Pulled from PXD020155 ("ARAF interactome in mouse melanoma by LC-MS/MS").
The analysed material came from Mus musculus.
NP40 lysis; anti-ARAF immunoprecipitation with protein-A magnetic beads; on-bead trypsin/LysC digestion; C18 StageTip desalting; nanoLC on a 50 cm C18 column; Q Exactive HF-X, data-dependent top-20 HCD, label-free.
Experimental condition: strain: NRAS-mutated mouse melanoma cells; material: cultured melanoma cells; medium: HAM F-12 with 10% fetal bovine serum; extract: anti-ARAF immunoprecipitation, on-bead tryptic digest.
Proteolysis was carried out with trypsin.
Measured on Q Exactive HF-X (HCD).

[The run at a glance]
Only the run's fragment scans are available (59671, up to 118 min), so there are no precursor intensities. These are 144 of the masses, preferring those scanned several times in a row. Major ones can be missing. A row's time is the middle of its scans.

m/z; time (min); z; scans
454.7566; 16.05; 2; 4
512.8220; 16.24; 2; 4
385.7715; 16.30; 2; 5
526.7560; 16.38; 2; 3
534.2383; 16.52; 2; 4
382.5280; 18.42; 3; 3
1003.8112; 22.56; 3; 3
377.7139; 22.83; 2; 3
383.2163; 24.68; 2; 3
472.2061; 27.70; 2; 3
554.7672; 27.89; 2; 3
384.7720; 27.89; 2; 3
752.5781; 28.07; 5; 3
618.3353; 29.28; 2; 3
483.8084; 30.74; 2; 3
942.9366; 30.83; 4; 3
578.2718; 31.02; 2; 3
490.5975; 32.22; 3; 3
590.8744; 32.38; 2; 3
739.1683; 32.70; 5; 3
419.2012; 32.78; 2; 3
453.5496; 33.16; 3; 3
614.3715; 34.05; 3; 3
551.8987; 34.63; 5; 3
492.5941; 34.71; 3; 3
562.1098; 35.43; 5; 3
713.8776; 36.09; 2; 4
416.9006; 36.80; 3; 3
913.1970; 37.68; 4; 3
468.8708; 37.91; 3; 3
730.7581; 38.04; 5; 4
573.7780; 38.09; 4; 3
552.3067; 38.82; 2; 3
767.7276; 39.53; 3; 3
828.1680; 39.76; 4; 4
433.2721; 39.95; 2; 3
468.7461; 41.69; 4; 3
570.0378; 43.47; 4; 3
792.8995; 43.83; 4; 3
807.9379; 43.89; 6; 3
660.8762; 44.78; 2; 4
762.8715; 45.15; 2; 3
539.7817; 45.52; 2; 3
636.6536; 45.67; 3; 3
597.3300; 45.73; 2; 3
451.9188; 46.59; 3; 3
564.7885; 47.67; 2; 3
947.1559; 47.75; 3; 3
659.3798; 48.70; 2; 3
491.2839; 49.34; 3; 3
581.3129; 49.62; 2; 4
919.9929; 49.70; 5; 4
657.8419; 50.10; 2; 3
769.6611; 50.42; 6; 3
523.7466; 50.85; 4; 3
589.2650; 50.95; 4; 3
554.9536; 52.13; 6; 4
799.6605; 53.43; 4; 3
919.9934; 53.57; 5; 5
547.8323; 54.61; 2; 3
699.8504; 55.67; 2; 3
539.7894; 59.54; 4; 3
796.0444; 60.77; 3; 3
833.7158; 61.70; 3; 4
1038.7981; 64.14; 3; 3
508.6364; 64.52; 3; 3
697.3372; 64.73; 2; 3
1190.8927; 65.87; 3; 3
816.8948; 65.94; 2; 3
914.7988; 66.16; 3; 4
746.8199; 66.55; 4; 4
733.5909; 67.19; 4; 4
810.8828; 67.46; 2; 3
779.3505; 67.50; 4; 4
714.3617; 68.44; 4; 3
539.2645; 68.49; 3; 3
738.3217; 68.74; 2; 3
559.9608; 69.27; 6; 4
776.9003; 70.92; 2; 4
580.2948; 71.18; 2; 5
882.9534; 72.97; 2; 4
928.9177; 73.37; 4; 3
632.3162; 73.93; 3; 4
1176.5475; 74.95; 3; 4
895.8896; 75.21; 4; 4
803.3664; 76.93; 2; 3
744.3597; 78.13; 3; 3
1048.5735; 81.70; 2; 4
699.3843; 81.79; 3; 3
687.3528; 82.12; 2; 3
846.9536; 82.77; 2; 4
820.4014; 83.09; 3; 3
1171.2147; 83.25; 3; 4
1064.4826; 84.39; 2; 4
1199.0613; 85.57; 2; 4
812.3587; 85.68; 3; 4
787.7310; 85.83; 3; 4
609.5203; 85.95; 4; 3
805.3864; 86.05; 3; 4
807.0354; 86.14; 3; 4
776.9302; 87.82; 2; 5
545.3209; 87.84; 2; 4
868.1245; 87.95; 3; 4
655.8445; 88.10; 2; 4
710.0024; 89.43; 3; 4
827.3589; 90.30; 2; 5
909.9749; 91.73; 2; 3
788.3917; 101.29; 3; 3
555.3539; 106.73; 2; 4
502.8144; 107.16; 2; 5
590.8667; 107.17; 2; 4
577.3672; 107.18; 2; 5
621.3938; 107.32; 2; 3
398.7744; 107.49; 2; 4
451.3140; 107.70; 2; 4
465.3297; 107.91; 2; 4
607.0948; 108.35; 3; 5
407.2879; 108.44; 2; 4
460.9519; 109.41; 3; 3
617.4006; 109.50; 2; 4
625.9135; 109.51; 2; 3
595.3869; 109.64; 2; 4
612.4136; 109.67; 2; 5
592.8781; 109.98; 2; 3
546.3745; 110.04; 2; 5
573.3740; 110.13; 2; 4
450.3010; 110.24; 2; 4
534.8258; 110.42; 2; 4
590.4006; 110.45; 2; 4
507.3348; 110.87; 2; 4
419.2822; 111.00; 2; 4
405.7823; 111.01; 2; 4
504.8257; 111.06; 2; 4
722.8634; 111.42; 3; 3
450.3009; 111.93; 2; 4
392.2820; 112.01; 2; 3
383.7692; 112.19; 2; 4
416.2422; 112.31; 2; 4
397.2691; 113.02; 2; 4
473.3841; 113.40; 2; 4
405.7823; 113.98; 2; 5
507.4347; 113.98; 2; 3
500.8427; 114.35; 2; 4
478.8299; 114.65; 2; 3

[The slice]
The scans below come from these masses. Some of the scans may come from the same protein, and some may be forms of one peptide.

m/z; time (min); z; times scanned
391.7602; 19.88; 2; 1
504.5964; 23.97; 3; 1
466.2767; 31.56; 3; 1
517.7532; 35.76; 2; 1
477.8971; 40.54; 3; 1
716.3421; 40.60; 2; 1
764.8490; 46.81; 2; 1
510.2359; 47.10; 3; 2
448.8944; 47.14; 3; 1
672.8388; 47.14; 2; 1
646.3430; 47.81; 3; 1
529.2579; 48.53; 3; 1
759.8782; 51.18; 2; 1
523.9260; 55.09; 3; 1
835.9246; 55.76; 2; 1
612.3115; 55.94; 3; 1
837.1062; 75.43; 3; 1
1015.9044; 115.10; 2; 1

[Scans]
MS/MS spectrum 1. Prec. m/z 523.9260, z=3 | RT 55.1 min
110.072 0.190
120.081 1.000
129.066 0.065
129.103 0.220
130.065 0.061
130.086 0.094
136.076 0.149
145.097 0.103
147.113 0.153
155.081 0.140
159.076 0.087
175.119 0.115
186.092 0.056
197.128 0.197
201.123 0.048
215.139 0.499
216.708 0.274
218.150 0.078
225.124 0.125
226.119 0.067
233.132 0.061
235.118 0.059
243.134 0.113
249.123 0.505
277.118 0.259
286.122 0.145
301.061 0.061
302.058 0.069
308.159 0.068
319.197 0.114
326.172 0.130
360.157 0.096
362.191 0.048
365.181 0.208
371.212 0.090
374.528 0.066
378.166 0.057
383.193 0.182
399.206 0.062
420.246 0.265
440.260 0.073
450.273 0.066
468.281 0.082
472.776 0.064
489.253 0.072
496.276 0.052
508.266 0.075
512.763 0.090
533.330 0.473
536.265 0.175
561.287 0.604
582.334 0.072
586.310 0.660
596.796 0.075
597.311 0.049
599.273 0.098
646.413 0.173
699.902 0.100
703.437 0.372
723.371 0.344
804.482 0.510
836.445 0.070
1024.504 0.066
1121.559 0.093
Peak assignments:
* 175.119 = y1 +R
* 489.253 = y4 +GAW
* 586.310 = y5 +P
* 723.371 = y6 +H
* 362.191 = y6²⁺
* 836.445 = y7 +I
* 1024.504 = y9 +GM
* 512.763 = y9²⁺
* 1121.559 = y10 +P
* 561.287 = y10²⁺
* 596.796 = y11²⁺ +A
* 277.118 = b2 +FE
* 378.166 = b3 +T
* 360.157 = b3-H2O
* 249.123 = a2
* 226.119 = int. APG
* 286.122 = int. PGM
* 399.206 = int. PGMI
* 536.265 = int. PGMIH
* 110.072 = H immonium
* 120.081 = F immonium
Ranking:
  FETAPGMIHPGAWR (0.99)

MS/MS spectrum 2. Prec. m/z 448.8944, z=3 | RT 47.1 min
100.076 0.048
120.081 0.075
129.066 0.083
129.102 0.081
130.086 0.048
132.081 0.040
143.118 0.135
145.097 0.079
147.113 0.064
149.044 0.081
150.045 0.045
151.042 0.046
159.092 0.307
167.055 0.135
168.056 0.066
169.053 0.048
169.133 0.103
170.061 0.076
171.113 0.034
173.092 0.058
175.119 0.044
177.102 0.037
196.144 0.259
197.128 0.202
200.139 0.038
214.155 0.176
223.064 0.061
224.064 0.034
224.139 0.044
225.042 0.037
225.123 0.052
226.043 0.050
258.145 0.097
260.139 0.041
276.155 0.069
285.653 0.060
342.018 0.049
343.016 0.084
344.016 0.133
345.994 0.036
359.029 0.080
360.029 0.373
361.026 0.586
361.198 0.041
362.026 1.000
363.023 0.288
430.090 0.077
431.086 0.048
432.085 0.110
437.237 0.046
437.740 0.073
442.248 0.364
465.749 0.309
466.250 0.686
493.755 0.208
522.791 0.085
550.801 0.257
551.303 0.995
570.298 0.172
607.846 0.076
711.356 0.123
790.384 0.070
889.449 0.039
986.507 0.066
Peak assignments:
* 147.113 = y1 +K
* 276.155 = y2 +E
* 790.384 = y6
* 889.449 = y7 +V
* 986.507 = y8 +P
* 493.755 = y8²⁺
* 173.092 = b2 +AT
* 129.102 = y1-H2O
* 130.086 = y1-NH3
* 258.145 = y2-H2O
* 145.097 = a2
* 159.092 = W immonium
Ranking:
  ATWPVWRGDEK (0.90)

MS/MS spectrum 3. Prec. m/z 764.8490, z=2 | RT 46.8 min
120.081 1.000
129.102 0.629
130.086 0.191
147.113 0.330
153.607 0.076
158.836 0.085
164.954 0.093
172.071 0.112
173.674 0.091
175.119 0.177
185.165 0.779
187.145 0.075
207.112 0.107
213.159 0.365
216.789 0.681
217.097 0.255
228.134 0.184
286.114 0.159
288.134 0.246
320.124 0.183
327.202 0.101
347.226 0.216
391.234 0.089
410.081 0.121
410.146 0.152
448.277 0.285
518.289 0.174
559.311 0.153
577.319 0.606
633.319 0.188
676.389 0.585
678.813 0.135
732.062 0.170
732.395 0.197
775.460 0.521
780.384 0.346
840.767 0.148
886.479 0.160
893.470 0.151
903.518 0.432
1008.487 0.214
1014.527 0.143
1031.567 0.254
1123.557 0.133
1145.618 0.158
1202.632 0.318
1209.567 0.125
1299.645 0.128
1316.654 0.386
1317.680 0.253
Peak assignments:
* 147.113 = y1 +K
* 518.289 = y4 +NKE
* 633.319 = y5 +D
* 780.384 = y6 +F
* 893.470 = y7 +I
* 1008.487 = y8 +D
* 1209.567 = y10 +SN
* 678.813 = y11²⁺ +F
* 320.124 = b3 +GDF
* 129.102 = y1-H2O
* 130.086 = y1-NH3
* 120.081 = F immonium
Ranking:
  GDFSNDIFDNKEK (0.99)
Further peaks fit a co-eluting peptide: VLNGNQQVVETSLK, charge 2, m/z 764.92; its peaks: b2 213.159, b3 327.202, y3 347.226, y4 448.277, y5 577.319, y9 1031.567, y11 1202.632

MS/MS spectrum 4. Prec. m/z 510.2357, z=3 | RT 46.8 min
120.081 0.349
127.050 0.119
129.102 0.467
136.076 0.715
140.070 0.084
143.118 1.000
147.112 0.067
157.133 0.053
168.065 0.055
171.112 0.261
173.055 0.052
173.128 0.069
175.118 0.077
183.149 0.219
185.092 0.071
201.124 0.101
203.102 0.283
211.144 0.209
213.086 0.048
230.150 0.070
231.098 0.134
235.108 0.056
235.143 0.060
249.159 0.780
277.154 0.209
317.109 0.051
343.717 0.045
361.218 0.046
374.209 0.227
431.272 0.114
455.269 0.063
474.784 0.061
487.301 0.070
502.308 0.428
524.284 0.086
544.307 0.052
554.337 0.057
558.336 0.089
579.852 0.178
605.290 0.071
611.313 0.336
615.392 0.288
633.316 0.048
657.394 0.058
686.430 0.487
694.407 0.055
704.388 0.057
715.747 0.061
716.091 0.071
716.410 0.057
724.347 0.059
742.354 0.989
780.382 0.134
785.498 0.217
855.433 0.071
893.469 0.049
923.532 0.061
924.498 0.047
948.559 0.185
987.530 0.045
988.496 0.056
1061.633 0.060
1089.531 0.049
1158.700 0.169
Same neutral mass as scan 3, in a different charge state and at about the same time. Recurring here: that scan's y1, y5, y6 and y7.
Peak assignments:
* 147.112 = y1 +K
* 633.316 = y5
* 780.382 = y6 +F
* 893.469 = y7 +I
* 605.290 = y10²⁺ +SND
* 173.055 = b2 +GD
* 129.102 = y1-H2O
* 120.081 = F immonium
Ranking:
  GDFSNDIFDNKEK (0.90)
Further peaks fit a co-eluting peptide: YIMSYVSR, charge 2, m/z 509.76; its peaks: y1 175.118, b2 277.154, y3 361.218, y4 524.284, y5 611.313, y6 742.354, y7 855.433

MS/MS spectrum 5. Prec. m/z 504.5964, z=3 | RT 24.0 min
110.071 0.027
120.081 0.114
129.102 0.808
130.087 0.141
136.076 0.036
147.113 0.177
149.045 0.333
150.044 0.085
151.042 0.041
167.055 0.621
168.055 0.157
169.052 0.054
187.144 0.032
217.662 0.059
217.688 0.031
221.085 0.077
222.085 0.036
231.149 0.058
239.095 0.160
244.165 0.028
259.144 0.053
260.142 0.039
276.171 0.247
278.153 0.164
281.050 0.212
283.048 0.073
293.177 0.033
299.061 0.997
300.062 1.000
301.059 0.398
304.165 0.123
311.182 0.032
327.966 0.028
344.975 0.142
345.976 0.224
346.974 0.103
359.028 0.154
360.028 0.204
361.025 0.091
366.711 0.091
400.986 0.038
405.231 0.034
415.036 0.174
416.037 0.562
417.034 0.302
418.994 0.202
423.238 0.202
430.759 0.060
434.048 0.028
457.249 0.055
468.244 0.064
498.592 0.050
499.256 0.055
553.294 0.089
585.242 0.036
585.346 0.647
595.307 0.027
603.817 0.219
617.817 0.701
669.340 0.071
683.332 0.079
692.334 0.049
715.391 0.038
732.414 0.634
Peak assignments:
* 147.113 = y1 +K
* 278.153 = y2 +M
* 311.182 = b3 +RGP
* 468.244 = b9²⁺
* 553.294 = b11²⁺ +IG
* 617.817 = b12²⁺ +E
* 683.332 = b13²⁺ +M
* 129.102 = y1-H2O
* 130.087 = y1-NH3
* 260.142 = y2-H2O
* 669.340 = y13-H2O²⁺
* 498.592 = prec-H2O³⁺
Ranking:
  RGPPRNAGEIGEMK (0.90)

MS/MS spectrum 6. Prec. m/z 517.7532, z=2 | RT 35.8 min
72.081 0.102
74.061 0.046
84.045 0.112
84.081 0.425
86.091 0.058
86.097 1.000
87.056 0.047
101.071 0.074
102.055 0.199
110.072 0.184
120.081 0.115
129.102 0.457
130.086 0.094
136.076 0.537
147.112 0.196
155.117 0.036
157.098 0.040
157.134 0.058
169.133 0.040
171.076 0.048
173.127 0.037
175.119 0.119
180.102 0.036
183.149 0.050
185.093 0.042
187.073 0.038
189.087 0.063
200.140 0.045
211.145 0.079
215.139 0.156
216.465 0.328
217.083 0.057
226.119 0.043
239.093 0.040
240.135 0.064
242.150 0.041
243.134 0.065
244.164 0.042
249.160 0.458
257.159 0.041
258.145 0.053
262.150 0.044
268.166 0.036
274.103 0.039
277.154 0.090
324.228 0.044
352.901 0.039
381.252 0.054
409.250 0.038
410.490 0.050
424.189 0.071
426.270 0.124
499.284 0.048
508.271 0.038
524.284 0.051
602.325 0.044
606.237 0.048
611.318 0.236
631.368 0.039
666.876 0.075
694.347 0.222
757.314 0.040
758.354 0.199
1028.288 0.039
Peak assignments:
* 175.119 = y1 +R
* 262.150 = y2 +S
* 524.284 = y4 +YV
* 611.318 = y5 +S
* 758.354 = y6 +M[Oxidation]
* 277.154 = b2 +YI
* 424.189 = b3 +M[Oxidation]
* 694.347 = y6-CH4SO
* 249.160 = a2
* 72.081 = V immonium
* 86.097 = L/I immonium
* 136.076 = Y immonium
Ranking:
  YIM[Oxidation]SYVSR (0.98)

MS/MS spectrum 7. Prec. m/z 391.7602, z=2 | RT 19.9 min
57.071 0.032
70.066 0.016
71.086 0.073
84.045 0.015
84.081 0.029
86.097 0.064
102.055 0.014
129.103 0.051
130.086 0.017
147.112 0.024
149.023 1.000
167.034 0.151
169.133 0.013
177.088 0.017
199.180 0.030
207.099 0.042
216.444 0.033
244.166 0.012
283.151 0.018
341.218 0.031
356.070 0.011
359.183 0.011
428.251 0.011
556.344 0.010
Peak assignments:
* 147.112 = y1 +K
* 244.166 = y2 +P
* 341.218 = y3 +P
* 428.251 = y4 +S
* 556.344 = y5 +K
* 129.103 = y1-H2O
* 130.086 = y1-NH3
* 199.180 = a2
* 70.066 = P immonium
* 84.081 = K-NH3 immonium
* 86.097 = L/I immonium
Ranking:
  LLKSPPK (0.90)

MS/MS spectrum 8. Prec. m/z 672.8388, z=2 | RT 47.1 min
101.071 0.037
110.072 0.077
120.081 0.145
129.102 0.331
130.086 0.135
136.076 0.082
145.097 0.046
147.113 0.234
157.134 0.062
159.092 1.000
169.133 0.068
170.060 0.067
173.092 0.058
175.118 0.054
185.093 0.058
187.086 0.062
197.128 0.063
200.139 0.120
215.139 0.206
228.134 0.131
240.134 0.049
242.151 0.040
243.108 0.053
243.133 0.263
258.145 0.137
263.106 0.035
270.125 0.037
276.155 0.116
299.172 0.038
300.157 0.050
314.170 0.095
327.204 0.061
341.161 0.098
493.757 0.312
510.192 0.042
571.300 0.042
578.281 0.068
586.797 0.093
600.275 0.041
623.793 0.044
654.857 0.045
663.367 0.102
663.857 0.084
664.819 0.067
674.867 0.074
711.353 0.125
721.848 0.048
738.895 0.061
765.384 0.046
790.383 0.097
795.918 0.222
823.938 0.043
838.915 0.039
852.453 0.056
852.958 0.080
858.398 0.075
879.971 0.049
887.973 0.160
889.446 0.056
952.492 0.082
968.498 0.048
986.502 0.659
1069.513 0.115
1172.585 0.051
The same neutral mass as scan 2, in a different charge state and at about the same time. Recurring here: scan 2's b2, y1, y2, y6, y7, y8 and y8²⁺.
Peak assignments:
* 147.113 = y1 +K
* 276.155 = y2 +E
* 790.383 = y6
* 889.446 = y7 +V
* 986.502 = y8 +P
* 493.757 = y8²⁺
* 1172.585 = y9 +W
* 586.797 = y9²⁺
* 173.092 = b2 +AT
* 1069.513 = b9
* 129.102 = y1-H2O
* 130.086 = y1-NH3
* 258.145 = y2-H2O
* 968.498 = y8-H2O
* 578.281 = y9-NH3²⁺
* 341.161 = b3-H2O
* 145.097 = a2
* 169.133 = int. PV-CO
* 197.128 = int. PV
* 711.353 = int. PVWRGD
* 159.092 = W immonium
Ranking:
  ATWPVWRGDEK (0.99)

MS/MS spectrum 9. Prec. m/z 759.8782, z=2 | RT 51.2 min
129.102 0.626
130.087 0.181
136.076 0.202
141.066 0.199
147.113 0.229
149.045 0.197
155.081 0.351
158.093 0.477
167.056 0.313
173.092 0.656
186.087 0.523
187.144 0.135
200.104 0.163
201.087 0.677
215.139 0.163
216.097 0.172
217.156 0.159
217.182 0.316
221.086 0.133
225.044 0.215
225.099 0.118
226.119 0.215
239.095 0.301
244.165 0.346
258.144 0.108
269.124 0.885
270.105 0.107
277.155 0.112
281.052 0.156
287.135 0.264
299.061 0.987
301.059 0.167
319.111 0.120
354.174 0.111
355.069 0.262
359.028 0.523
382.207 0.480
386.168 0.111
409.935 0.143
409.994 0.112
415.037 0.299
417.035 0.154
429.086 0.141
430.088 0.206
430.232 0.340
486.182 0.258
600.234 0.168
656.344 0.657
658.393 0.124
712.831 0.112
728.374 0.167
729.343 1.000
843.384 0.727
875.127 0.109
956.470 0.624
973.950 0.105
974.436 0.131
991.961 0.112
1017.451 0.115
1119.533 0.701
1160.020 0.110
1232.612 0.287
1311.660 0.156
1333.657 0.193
Peak assignments:
* 147.113 = y1 +K
* 244.165 = y2 +P
* 430.232 = y4 +GE
* 729.343 = y7 +PSD
* 843.384 = y8 +N
* 956.470 = y9 +L
* 1119.533 = y10 +Y
* 1232.612 = y11 +L
* 1333.657 = y12 +T
* 186.087 = b2 +NA
* 287.135 = b3 +T
* 129.102 = y1-H2O
* 130.087 = y1-NH3
* 269.124 = b3-H2O
* 270.105 = b3-NH3
* 382.207 = b4-H2O
* 158.093 = a2
* 155.081 = int. AT-H2O
* 173.092 = int. AT
* 187.144 = int. TL-CO
* 215.139 = int. TL
* 277.155 = int. LY
* 486.182 = int. PSDGE
* 136.076 = Y immonium
Ranking:
  NATLYLNPSDGEPK (0.99)

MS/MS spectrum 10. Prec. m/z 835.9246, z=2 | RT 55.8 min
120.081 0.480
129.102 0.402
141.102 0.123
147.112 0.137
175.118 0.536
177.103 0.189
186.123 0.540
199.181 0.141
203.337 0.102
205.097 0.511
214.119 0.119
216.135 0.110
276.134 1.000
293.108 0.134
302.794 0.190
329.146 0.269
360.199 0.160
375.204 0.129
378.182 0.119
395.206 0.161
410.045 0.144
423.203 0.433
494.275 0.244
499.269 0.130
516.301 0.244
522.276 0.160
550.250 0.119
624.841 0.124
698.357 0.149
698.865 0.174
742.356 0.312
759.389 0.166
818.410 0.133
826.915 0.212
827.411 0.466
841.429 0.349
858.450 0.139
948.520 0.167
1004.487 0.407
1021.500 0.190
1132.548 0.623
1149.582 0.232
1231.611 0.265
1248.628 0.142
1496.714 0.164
Peak assignments:
* 175.118 = y1 +R
* 360.199 = y3 +NA
* 516.301 = y4 +R
* 759.389 = y6 +NE
* 858.450 = y7 +V
* 1021.500 = y8 +Y
* 1149.582 = y9 +Q
* 1248.628 = y10 +V
* 698.357 = y11²⁺ +F
* 205.097 = b2 +GF
* 276.134 = b3 +A
* 423.203 = b4 +F
* 522.276 = b5 +V
* 1496.714 = b13
* 499.269 = y4-NH3
* 742.356 = y6-NH3
* 841.429 = y7-NH3
* 1004.487 = y8-NH3
* 1132.548 = y9-NH3
* 1231.611 = y10-NH3
* 177.103 = a2
* 395.206 = a4
* 494.275 = a5
* 826.915 = prec-H2O²⁺
* 827.411 = prec-NH3²⁺
* 186.123 = int. VN-CO
* 214.119 = int. VN
* 375.204 = int. FVQ
* 120.081 = F immonium
* 698.865 = y11²⁺ isotope
Ranking:
  GFAFVQYVNERNAR (0.99)

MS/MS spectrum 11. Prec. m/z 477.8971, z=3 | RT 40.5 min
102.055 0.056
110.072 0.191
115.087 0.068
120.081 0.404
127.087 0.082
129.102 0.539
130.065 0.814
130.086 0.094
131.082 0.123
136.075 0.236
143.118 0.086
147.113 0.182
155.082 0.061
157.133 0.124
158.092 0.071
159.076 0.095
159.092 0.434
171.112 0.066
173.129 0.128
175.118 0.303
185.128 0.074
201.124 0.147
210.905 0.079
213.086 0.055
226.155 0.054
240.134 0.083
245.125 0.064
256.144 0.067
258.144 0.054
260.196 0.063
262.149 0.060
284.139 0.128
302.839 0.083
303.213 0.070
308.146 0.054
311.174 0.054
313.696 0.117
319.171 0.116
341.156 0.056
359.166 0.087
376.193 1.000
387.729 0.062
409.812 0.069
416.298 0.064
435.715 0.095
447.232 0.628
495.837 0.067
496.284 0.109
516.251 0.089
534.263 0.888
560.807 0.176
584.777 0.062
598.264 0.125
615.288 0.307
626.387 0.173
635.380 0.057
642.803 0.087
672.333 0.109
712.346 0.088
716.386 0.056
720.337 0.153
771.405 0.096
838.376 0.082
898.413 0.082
Peak assignments:
* 175.118 = y1 +R
* 262.149 = y2 +S
* 319.171 = y3 +G
* 376.193 = y4 +G
* 447.232 = y5 +A
* 534.263 = y6 +S
* 720.337 = y7 +W
* 258.144 = b2 +KE
* 615.288 = b5 +NWG
* 308.146 = b5²⁺
* 712.346 = b6 +P
* 898.413 = b7 +W
* 158.092 = y1-NH3
* 245.125 = y2-NH3
* 359.166 = y4-NH3
* 516.251 = y6-H2O
* 240.134 = b2-H2O
* 598.264 = b5-NH3
* 127.087 = int. GP-CO
* 131.082 = int. SA-CO
* 155.082 = int. GP
* 159.076 = int. SA
* 256.144 = int. PW-CO
* 284.139 = int. PW
* 102.055 = E immonium
* 159.092 = W immonium
Ranking:
  KENWGPWSAGGSR (0.99)

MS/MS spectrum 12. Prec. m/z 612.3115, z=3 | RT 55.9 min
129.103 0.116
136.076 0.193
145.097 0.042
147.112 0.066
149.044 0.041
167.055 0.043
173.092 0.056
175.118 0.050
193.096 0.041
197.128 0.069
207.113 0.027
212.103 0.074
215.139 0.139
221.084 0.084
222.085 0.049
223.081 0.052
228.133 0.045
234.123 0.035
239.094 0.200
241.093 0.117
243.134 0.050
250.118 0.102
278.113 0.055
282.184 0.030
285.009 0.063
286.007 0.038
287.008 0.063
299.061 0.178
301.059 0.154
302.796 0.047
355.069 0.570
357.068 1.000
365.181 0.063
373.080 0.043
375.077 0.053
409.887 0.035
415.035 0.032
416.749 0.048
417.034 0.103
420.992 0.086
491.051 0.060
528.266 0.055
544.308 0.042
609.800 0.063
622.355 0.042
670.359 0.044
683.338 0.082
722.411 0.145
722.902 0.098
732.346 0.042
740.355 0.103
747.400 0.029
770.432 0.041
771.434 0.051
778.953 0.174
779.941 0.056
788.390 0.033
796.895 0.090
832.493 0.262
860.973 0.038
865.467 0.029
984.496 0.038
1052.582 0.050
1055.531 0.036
Peak assignments:
* 147.112 = y1 +K
* 670.359 = y5
* 984.496 = y7 +WQ
* 1055.531 = y8 +A
* 528.266 = y8²⁺
* 609.800 = y9²⁺ +Y
* 683.338 = y10²⁺ +F
* 740.355 = y11²⁺ +N
* 796.895 = y12²⁺ +L
* 243.134 = b2 +EL
* 129.103 = y1-H2O
* 788.390 = y12-NH3²⁺
* 215.139 = a2
* 136.076 = Y immonium
Ranking:
  ELLNFYAWQHRETK (0.99)

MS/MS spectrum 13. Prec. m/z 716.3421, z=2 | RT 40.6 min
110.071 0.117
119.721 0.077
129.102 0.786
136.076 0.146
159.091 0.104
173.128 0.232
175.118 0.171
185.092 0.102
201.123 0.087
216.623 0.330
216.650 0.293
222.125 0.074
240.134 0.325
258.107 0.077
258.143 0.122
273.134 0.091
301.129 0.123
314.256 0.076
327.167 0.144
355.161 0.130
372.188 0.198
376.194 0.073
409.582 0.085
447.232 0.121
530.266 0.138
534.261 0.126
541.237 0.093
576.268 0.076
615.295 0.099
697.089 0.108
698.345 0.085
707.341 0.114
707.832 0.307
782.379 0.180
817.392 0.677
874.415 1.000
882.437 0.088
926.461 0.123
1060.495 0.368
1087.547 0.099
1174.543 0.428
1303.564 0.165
The same neutral mass as scan 11, in a different charge state and at about the same time. Shared peaks include that scan's b2, b5, y1, y4, y5 and y6.
Peak assignments:
* 175.118 = y1 +R
* 376.194 = y4 +GGS
* 447.232 = y5 +A
* 534.261 = y6 +S
* 817.392 = y8 +PW
* 874.415 = y9 +G
* 1060.495 = y10 +W
* 1174.543 = y11 +N
* 258.143 = b2 +KE
* 372.188 = b3 +N
* 615.295 = b5 +WG
* 240.134 = b2-H2O
* 355.161 = b3-NH3
* 541.237 = b4-NH3
* 707.341 = prec-H2O²⁺
* 707.832 = prec-NH3²⁺
* 273.134 = int. NW-CO
* 301.129 = int. NW
* 159.091 = W immonium
Ranking:
  KENWGPWSAGGSR (0.99)

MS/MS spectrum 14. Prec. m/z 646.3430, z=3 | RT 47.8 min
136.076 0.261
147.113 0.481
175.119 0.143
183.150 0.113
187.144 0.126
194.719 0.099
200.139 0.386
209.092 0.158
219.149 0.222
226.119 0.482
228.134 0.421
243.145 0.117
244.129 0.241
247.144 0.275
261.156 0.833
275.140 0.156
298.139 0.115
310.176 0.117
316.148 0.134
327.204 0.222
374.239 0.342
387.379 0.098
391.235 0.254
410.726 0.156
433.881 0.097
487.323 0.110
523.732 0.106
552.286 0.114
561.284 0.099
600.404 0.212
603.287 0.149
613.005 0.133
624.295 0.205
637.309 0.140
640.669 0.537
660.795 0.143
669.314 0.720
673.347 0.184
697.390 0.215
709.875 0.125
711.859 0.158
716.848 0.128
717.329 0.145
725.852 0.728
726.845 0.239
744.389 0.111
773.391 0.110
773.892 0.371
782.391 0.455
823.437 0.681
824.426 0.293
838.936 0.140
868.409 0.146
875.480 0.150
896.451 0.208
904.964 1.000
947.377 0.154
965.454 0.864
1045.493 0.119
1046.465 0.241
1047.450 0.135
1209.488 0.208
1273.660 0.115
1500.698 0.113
Peak assignments:
* 147.113 = y1 +K
* 261.156 = y2 +N
* 374.239 = y3 +L
* 487.323 = y4 +L
* 600.404 = y5 +L
* 709.875 = y12²⁺
* 773.892 = y13²⁺ +Q
* 823.437 = y14²⁺ +V
* 904.964 = y15²⁺ +Y
* 391.235 = b3 +KYV
* 669.314 = b11²⁺
* 725.852 = b12²⁺ +L
* 782.391 = b13²⁺ +L
* 838.936 = b14²⁺ +L
* 243.145 = y2-H2O
* 244.129 = y2-NH3
* 896.451 = y15-NH3²⁺
* 275.140 = b2-NH3
* 603.287 = b10-NH3²⁺
* 660.795 = b11-NH3²⁺
* 716.848 = b12-H2O²⁺
* 717.329 = b12-NH3²⁺
* 773.391 = b13-H2O²⁺
* 640.669 = prec-NH3³⁺
* 200.139 = int. VQ-CO
* 228.134 = int. VQ
* 298.139 = int. SDL-H2O
* 316.148 = int. SDL
* 136.076 = Y immonium
Ranking:
  KYVQMREEASDLLLNK (0.99)

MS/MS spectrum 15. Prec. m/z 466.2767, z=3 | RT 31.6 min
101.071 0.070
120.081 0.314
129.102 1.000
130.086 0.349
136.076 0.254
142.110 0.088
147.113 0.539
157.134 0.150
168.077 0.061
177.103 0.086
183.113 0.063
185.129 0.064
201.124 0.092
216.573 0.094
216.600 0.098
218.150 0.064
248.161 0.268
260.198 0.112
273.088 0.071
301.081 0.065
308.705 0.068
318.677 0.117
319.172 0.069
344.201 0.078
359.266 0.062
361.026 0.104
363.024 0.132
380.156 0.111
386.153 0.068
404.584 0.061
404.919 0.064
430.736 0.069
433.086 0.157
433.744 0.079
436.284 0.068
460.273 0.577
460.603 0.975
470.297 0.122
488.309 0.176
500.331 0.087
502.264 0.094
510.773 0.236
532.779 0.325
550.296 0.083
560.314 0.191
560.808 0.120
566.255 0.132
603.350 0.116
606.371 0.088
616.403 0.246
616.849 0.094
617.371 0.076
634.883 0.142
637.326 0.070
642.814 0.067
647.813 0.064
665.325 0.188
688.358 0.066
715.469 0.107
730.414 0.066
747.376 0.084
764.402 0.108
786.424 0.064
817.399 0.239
Peak assignments:
* 147.113 = y1 +K
* 260.198 = y2 +L
* 359.266 = y3 +V
* 488.309 = y4 +E
* 616.403 = y5 +K
* 308.705 = y5²⁺
* 715.469 = y6 +V
* 436.284 = y8²⁺ +GV
* 500.331 = y9²⁺ +K
* 606.371 = y11²⁺ +PD
* 404.584 = y11³⁺
* 634.883 = y12²⁺ +G
* 129.102 = y1-H2O
* 130.086 = y1-NH3
* 470.297 = y4-H2O
* 168.077 = b2-H2O
* 380.156 = b4-H2O
* 566.255 = b6-NH3
* 665.325 = b7-NH3
* 764.402 = b8-NH3
* 510.773 = b10-H2O²⁺
* 560.314 = b11-H2O²⁺
* 560.808 = b11-NH3²⁺
* 616.849 = b12-H2O²⁺
* 101.071 = a1
* 460.273 = prec-H2O³⁺
* 460.603 = prec-NH3³⁺
* 404.919 = y11³⁺ isotope
Ranking:
  QGPDKGVVKEVLK (0.99)

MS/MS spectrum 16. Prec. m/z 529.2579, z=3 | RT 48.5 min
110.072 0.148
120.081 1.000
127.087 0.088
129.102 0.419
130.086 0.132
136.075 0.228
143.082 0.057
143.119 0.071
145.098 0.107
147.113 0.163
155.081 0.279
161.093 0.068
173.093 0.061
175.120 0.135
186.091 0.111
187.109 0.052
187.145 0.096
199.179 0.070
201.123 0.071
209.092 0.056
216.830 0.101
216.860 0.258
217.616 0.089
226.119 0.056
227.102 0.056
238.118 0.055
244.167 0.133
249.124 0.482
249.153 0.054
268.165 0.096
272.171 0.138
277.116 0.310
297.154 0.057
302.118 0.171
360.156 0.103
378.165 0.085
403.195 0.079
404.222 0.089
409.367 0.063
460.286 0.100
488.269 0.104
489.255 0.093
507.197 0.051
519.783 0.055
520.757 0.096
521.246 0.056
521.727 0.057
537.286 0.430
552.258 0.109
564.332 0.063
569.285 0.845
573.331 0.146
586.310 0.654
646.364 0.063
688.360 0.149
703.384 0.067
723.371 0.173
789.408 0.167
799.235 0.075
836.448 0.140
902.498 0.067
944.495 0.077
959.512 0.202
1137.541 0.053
Compared with scan 1, the neutral mass is about 16.00 Da heavier. Shared peaks include scan 1's b2, b3, y1, y4, y5, y6 and y7. Moved by the same mass, divided by the ion's charge: that scan's y9²⁺ to 520.757, y10 to 1137.541, y10²⁺ to 569.285.
Peak assignments:
* 175.120 = y1 +R
* 489.255 = y4 +GAW
* 586.310 = y5 +P
* 723.371 = y6 +H
* 836.448 = y7 +I
* 520.757 = y9²⁺ +GM[Oxidation]
* 1137.541 = y10 +P
* 569.285 = y10²⁺
* 277.116 = b2 +FE
* 378.165 = b3 +T
* 537.286 = y10-CH4SO²⁺
* 360.156 = b3-H2O
* 249.124 = a2
* 127.087 = int. PG-CO
* 145.098 = int. TA-CO
* 155.081 = int. PG
* 173.093 = int. TA
* 226.119 = int. APG
* 302.118 = int. PGM[Oxidation]
* 552.258 = int. PGM[Oxidation]IH
* 110.072 = H immonium
* 120.081 = F immonium
Ranking:
  FETAPGM[Oxidation]IHPGAWR (0.99)

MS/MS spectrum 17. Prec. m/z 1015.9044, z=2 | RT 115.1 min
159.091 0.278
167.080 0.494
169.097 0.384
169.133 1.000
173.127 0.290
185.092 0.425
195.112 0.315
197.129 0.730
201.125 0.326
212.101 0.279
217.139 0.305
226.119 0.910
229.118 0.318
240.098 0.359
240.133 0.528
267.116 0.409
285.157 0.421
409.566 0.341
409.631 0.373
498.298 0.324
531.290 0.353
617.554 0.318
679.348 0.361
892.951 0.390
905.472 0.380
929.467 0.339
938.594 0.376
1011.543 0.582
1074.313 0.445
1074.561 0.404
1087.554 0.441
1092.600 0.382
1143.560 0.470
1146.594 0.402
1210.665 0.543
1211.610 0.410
Peak assignments: no ion series assigned
Ranking: no confident match

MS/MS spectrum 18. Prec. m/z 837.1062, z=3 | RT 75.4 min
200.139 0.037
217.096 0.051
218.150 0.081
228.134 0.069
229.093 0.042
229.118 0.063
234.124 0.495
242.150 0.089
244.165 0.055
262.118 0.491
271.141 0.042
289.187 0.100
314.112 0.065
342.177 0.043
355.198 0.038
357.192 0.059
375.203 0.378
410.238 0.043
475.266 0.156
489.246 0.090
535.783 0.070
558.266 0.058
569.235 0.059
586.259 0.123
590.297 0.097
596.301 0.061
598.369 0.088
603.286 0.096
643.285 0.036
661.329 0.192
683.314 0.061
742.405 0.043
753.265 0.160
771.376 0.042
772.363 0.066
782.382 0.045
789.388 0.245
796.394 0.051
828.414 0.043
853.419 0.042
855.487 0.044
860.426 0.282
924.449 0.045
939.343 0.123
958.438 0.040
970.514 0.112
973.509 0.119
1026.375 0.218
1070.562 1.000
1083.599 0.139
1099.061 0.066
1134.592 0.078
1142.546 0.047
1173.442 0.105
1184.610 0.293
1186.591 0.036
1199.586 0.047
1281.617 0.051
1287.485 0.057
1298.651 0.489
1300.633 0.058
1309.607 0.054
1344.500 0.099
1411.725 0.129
Peak assignments:
* 244.165 = y2 +PK
* 742.405 = y7
* 855.487 = y8 +I
* 970.514 = y9 +D
* 1083.599 = y10 +L
* 1070.562 = y20²⁺
* 1099.061 = y21²⁺ +G
* 1134.592 = y22²⁺ +A
* 242.150 = b3 +AAV
* 958.438 = b10
* 1142.546 = b12 +IA
* 1199.586 = b13 +G
* 355.198 = y3-H2O
* 1309.607 = b14-H2O
* 228.134 = int. VAG
Ranking:
  AAVAGEDGRMIAGQVLDINLAAEPK (0.90)
Further peaks fit a co-eluting peptide: NFINNPLAQADWAAK, charge 2, m/z 836.93; its peaks: y2 218.150, b2 262.118, y3 289.187, b3 375.203, y4 475.266, b4 489.246, b5 603.286, y6 661.329, y7 789.388, y8 860.426, y9 973.509, y12 1298.651, y13 1411.725

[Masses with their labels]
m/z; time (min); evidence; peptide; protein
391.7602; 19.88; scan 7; LLKSPPK; Eif2ak2
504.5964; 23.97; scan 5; RGPPRNAGEIGEMK; Ybx3 (or a close relative)
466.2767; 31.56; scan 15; QGPDKGVVKEVLK; Myo1e
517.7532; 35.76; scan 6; YIM[Oxidation]SYVSR; Myo1e
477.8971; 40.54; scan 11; KENWGPWSAGGSR; Myo1e
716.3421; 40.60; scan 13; KENWGPWSAGGSR; Myo1e
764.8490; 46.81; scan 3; GDFSNDIFDNKEK; Eif2ak2
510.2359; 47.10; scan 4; GDFSNDIFDNKEK; Eif2ak2
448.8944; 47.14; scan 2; ATWPVWRGDEK; Myo1e
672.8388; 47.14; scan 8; ATWPVWRGDEK; Myo1e
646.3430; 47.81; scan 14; KYVQMREEASDLLLNK; Myo1e
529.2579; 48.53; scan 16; FETAPGM[Oxidation]IHPGAWR; Ubap2l
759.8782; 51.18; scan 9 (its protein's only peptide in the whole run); NATLYLNPSDGEPK; Avil (rests on one peptide)
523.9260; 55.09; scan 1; FETAPGMIHPGAWR; Ubap2l
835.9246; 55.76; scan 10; GFAFVQYVNERNAR; Hnrnpc
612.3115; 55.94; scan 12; ELLNFYAWQHRETK; Rrp7a
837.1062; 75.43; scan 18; AAVAGEDGRMIAGQVLDINLAAEPK; Hnrnpc
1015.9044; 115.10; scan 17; unknown; -

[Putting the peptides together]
- Scans 2, 6, 8, 11, 13, 14 and 15: 5 peptides of Unconventional myosin-Ie (Myo1e, E9Q634). These scans cover residues 124-131, 642-652, 714-729, 801-813 and 883-895 of its 1107 residues.
- Scans 3, 4 and 7: 2 peptides of Interferon-induced, double-stranded RNA-activated protein kinase (Eif2ak2, Q03963). These scans cover residues 160-166 and 464-476 of its 515 residues.
- Scans 10 and 18: 2 peptides of Heterogeneous nuclear ribonucleoproteins C1/C2 (Hnrnpc, Q9Z204). These scans cover residues 51-89 of its 313 residues.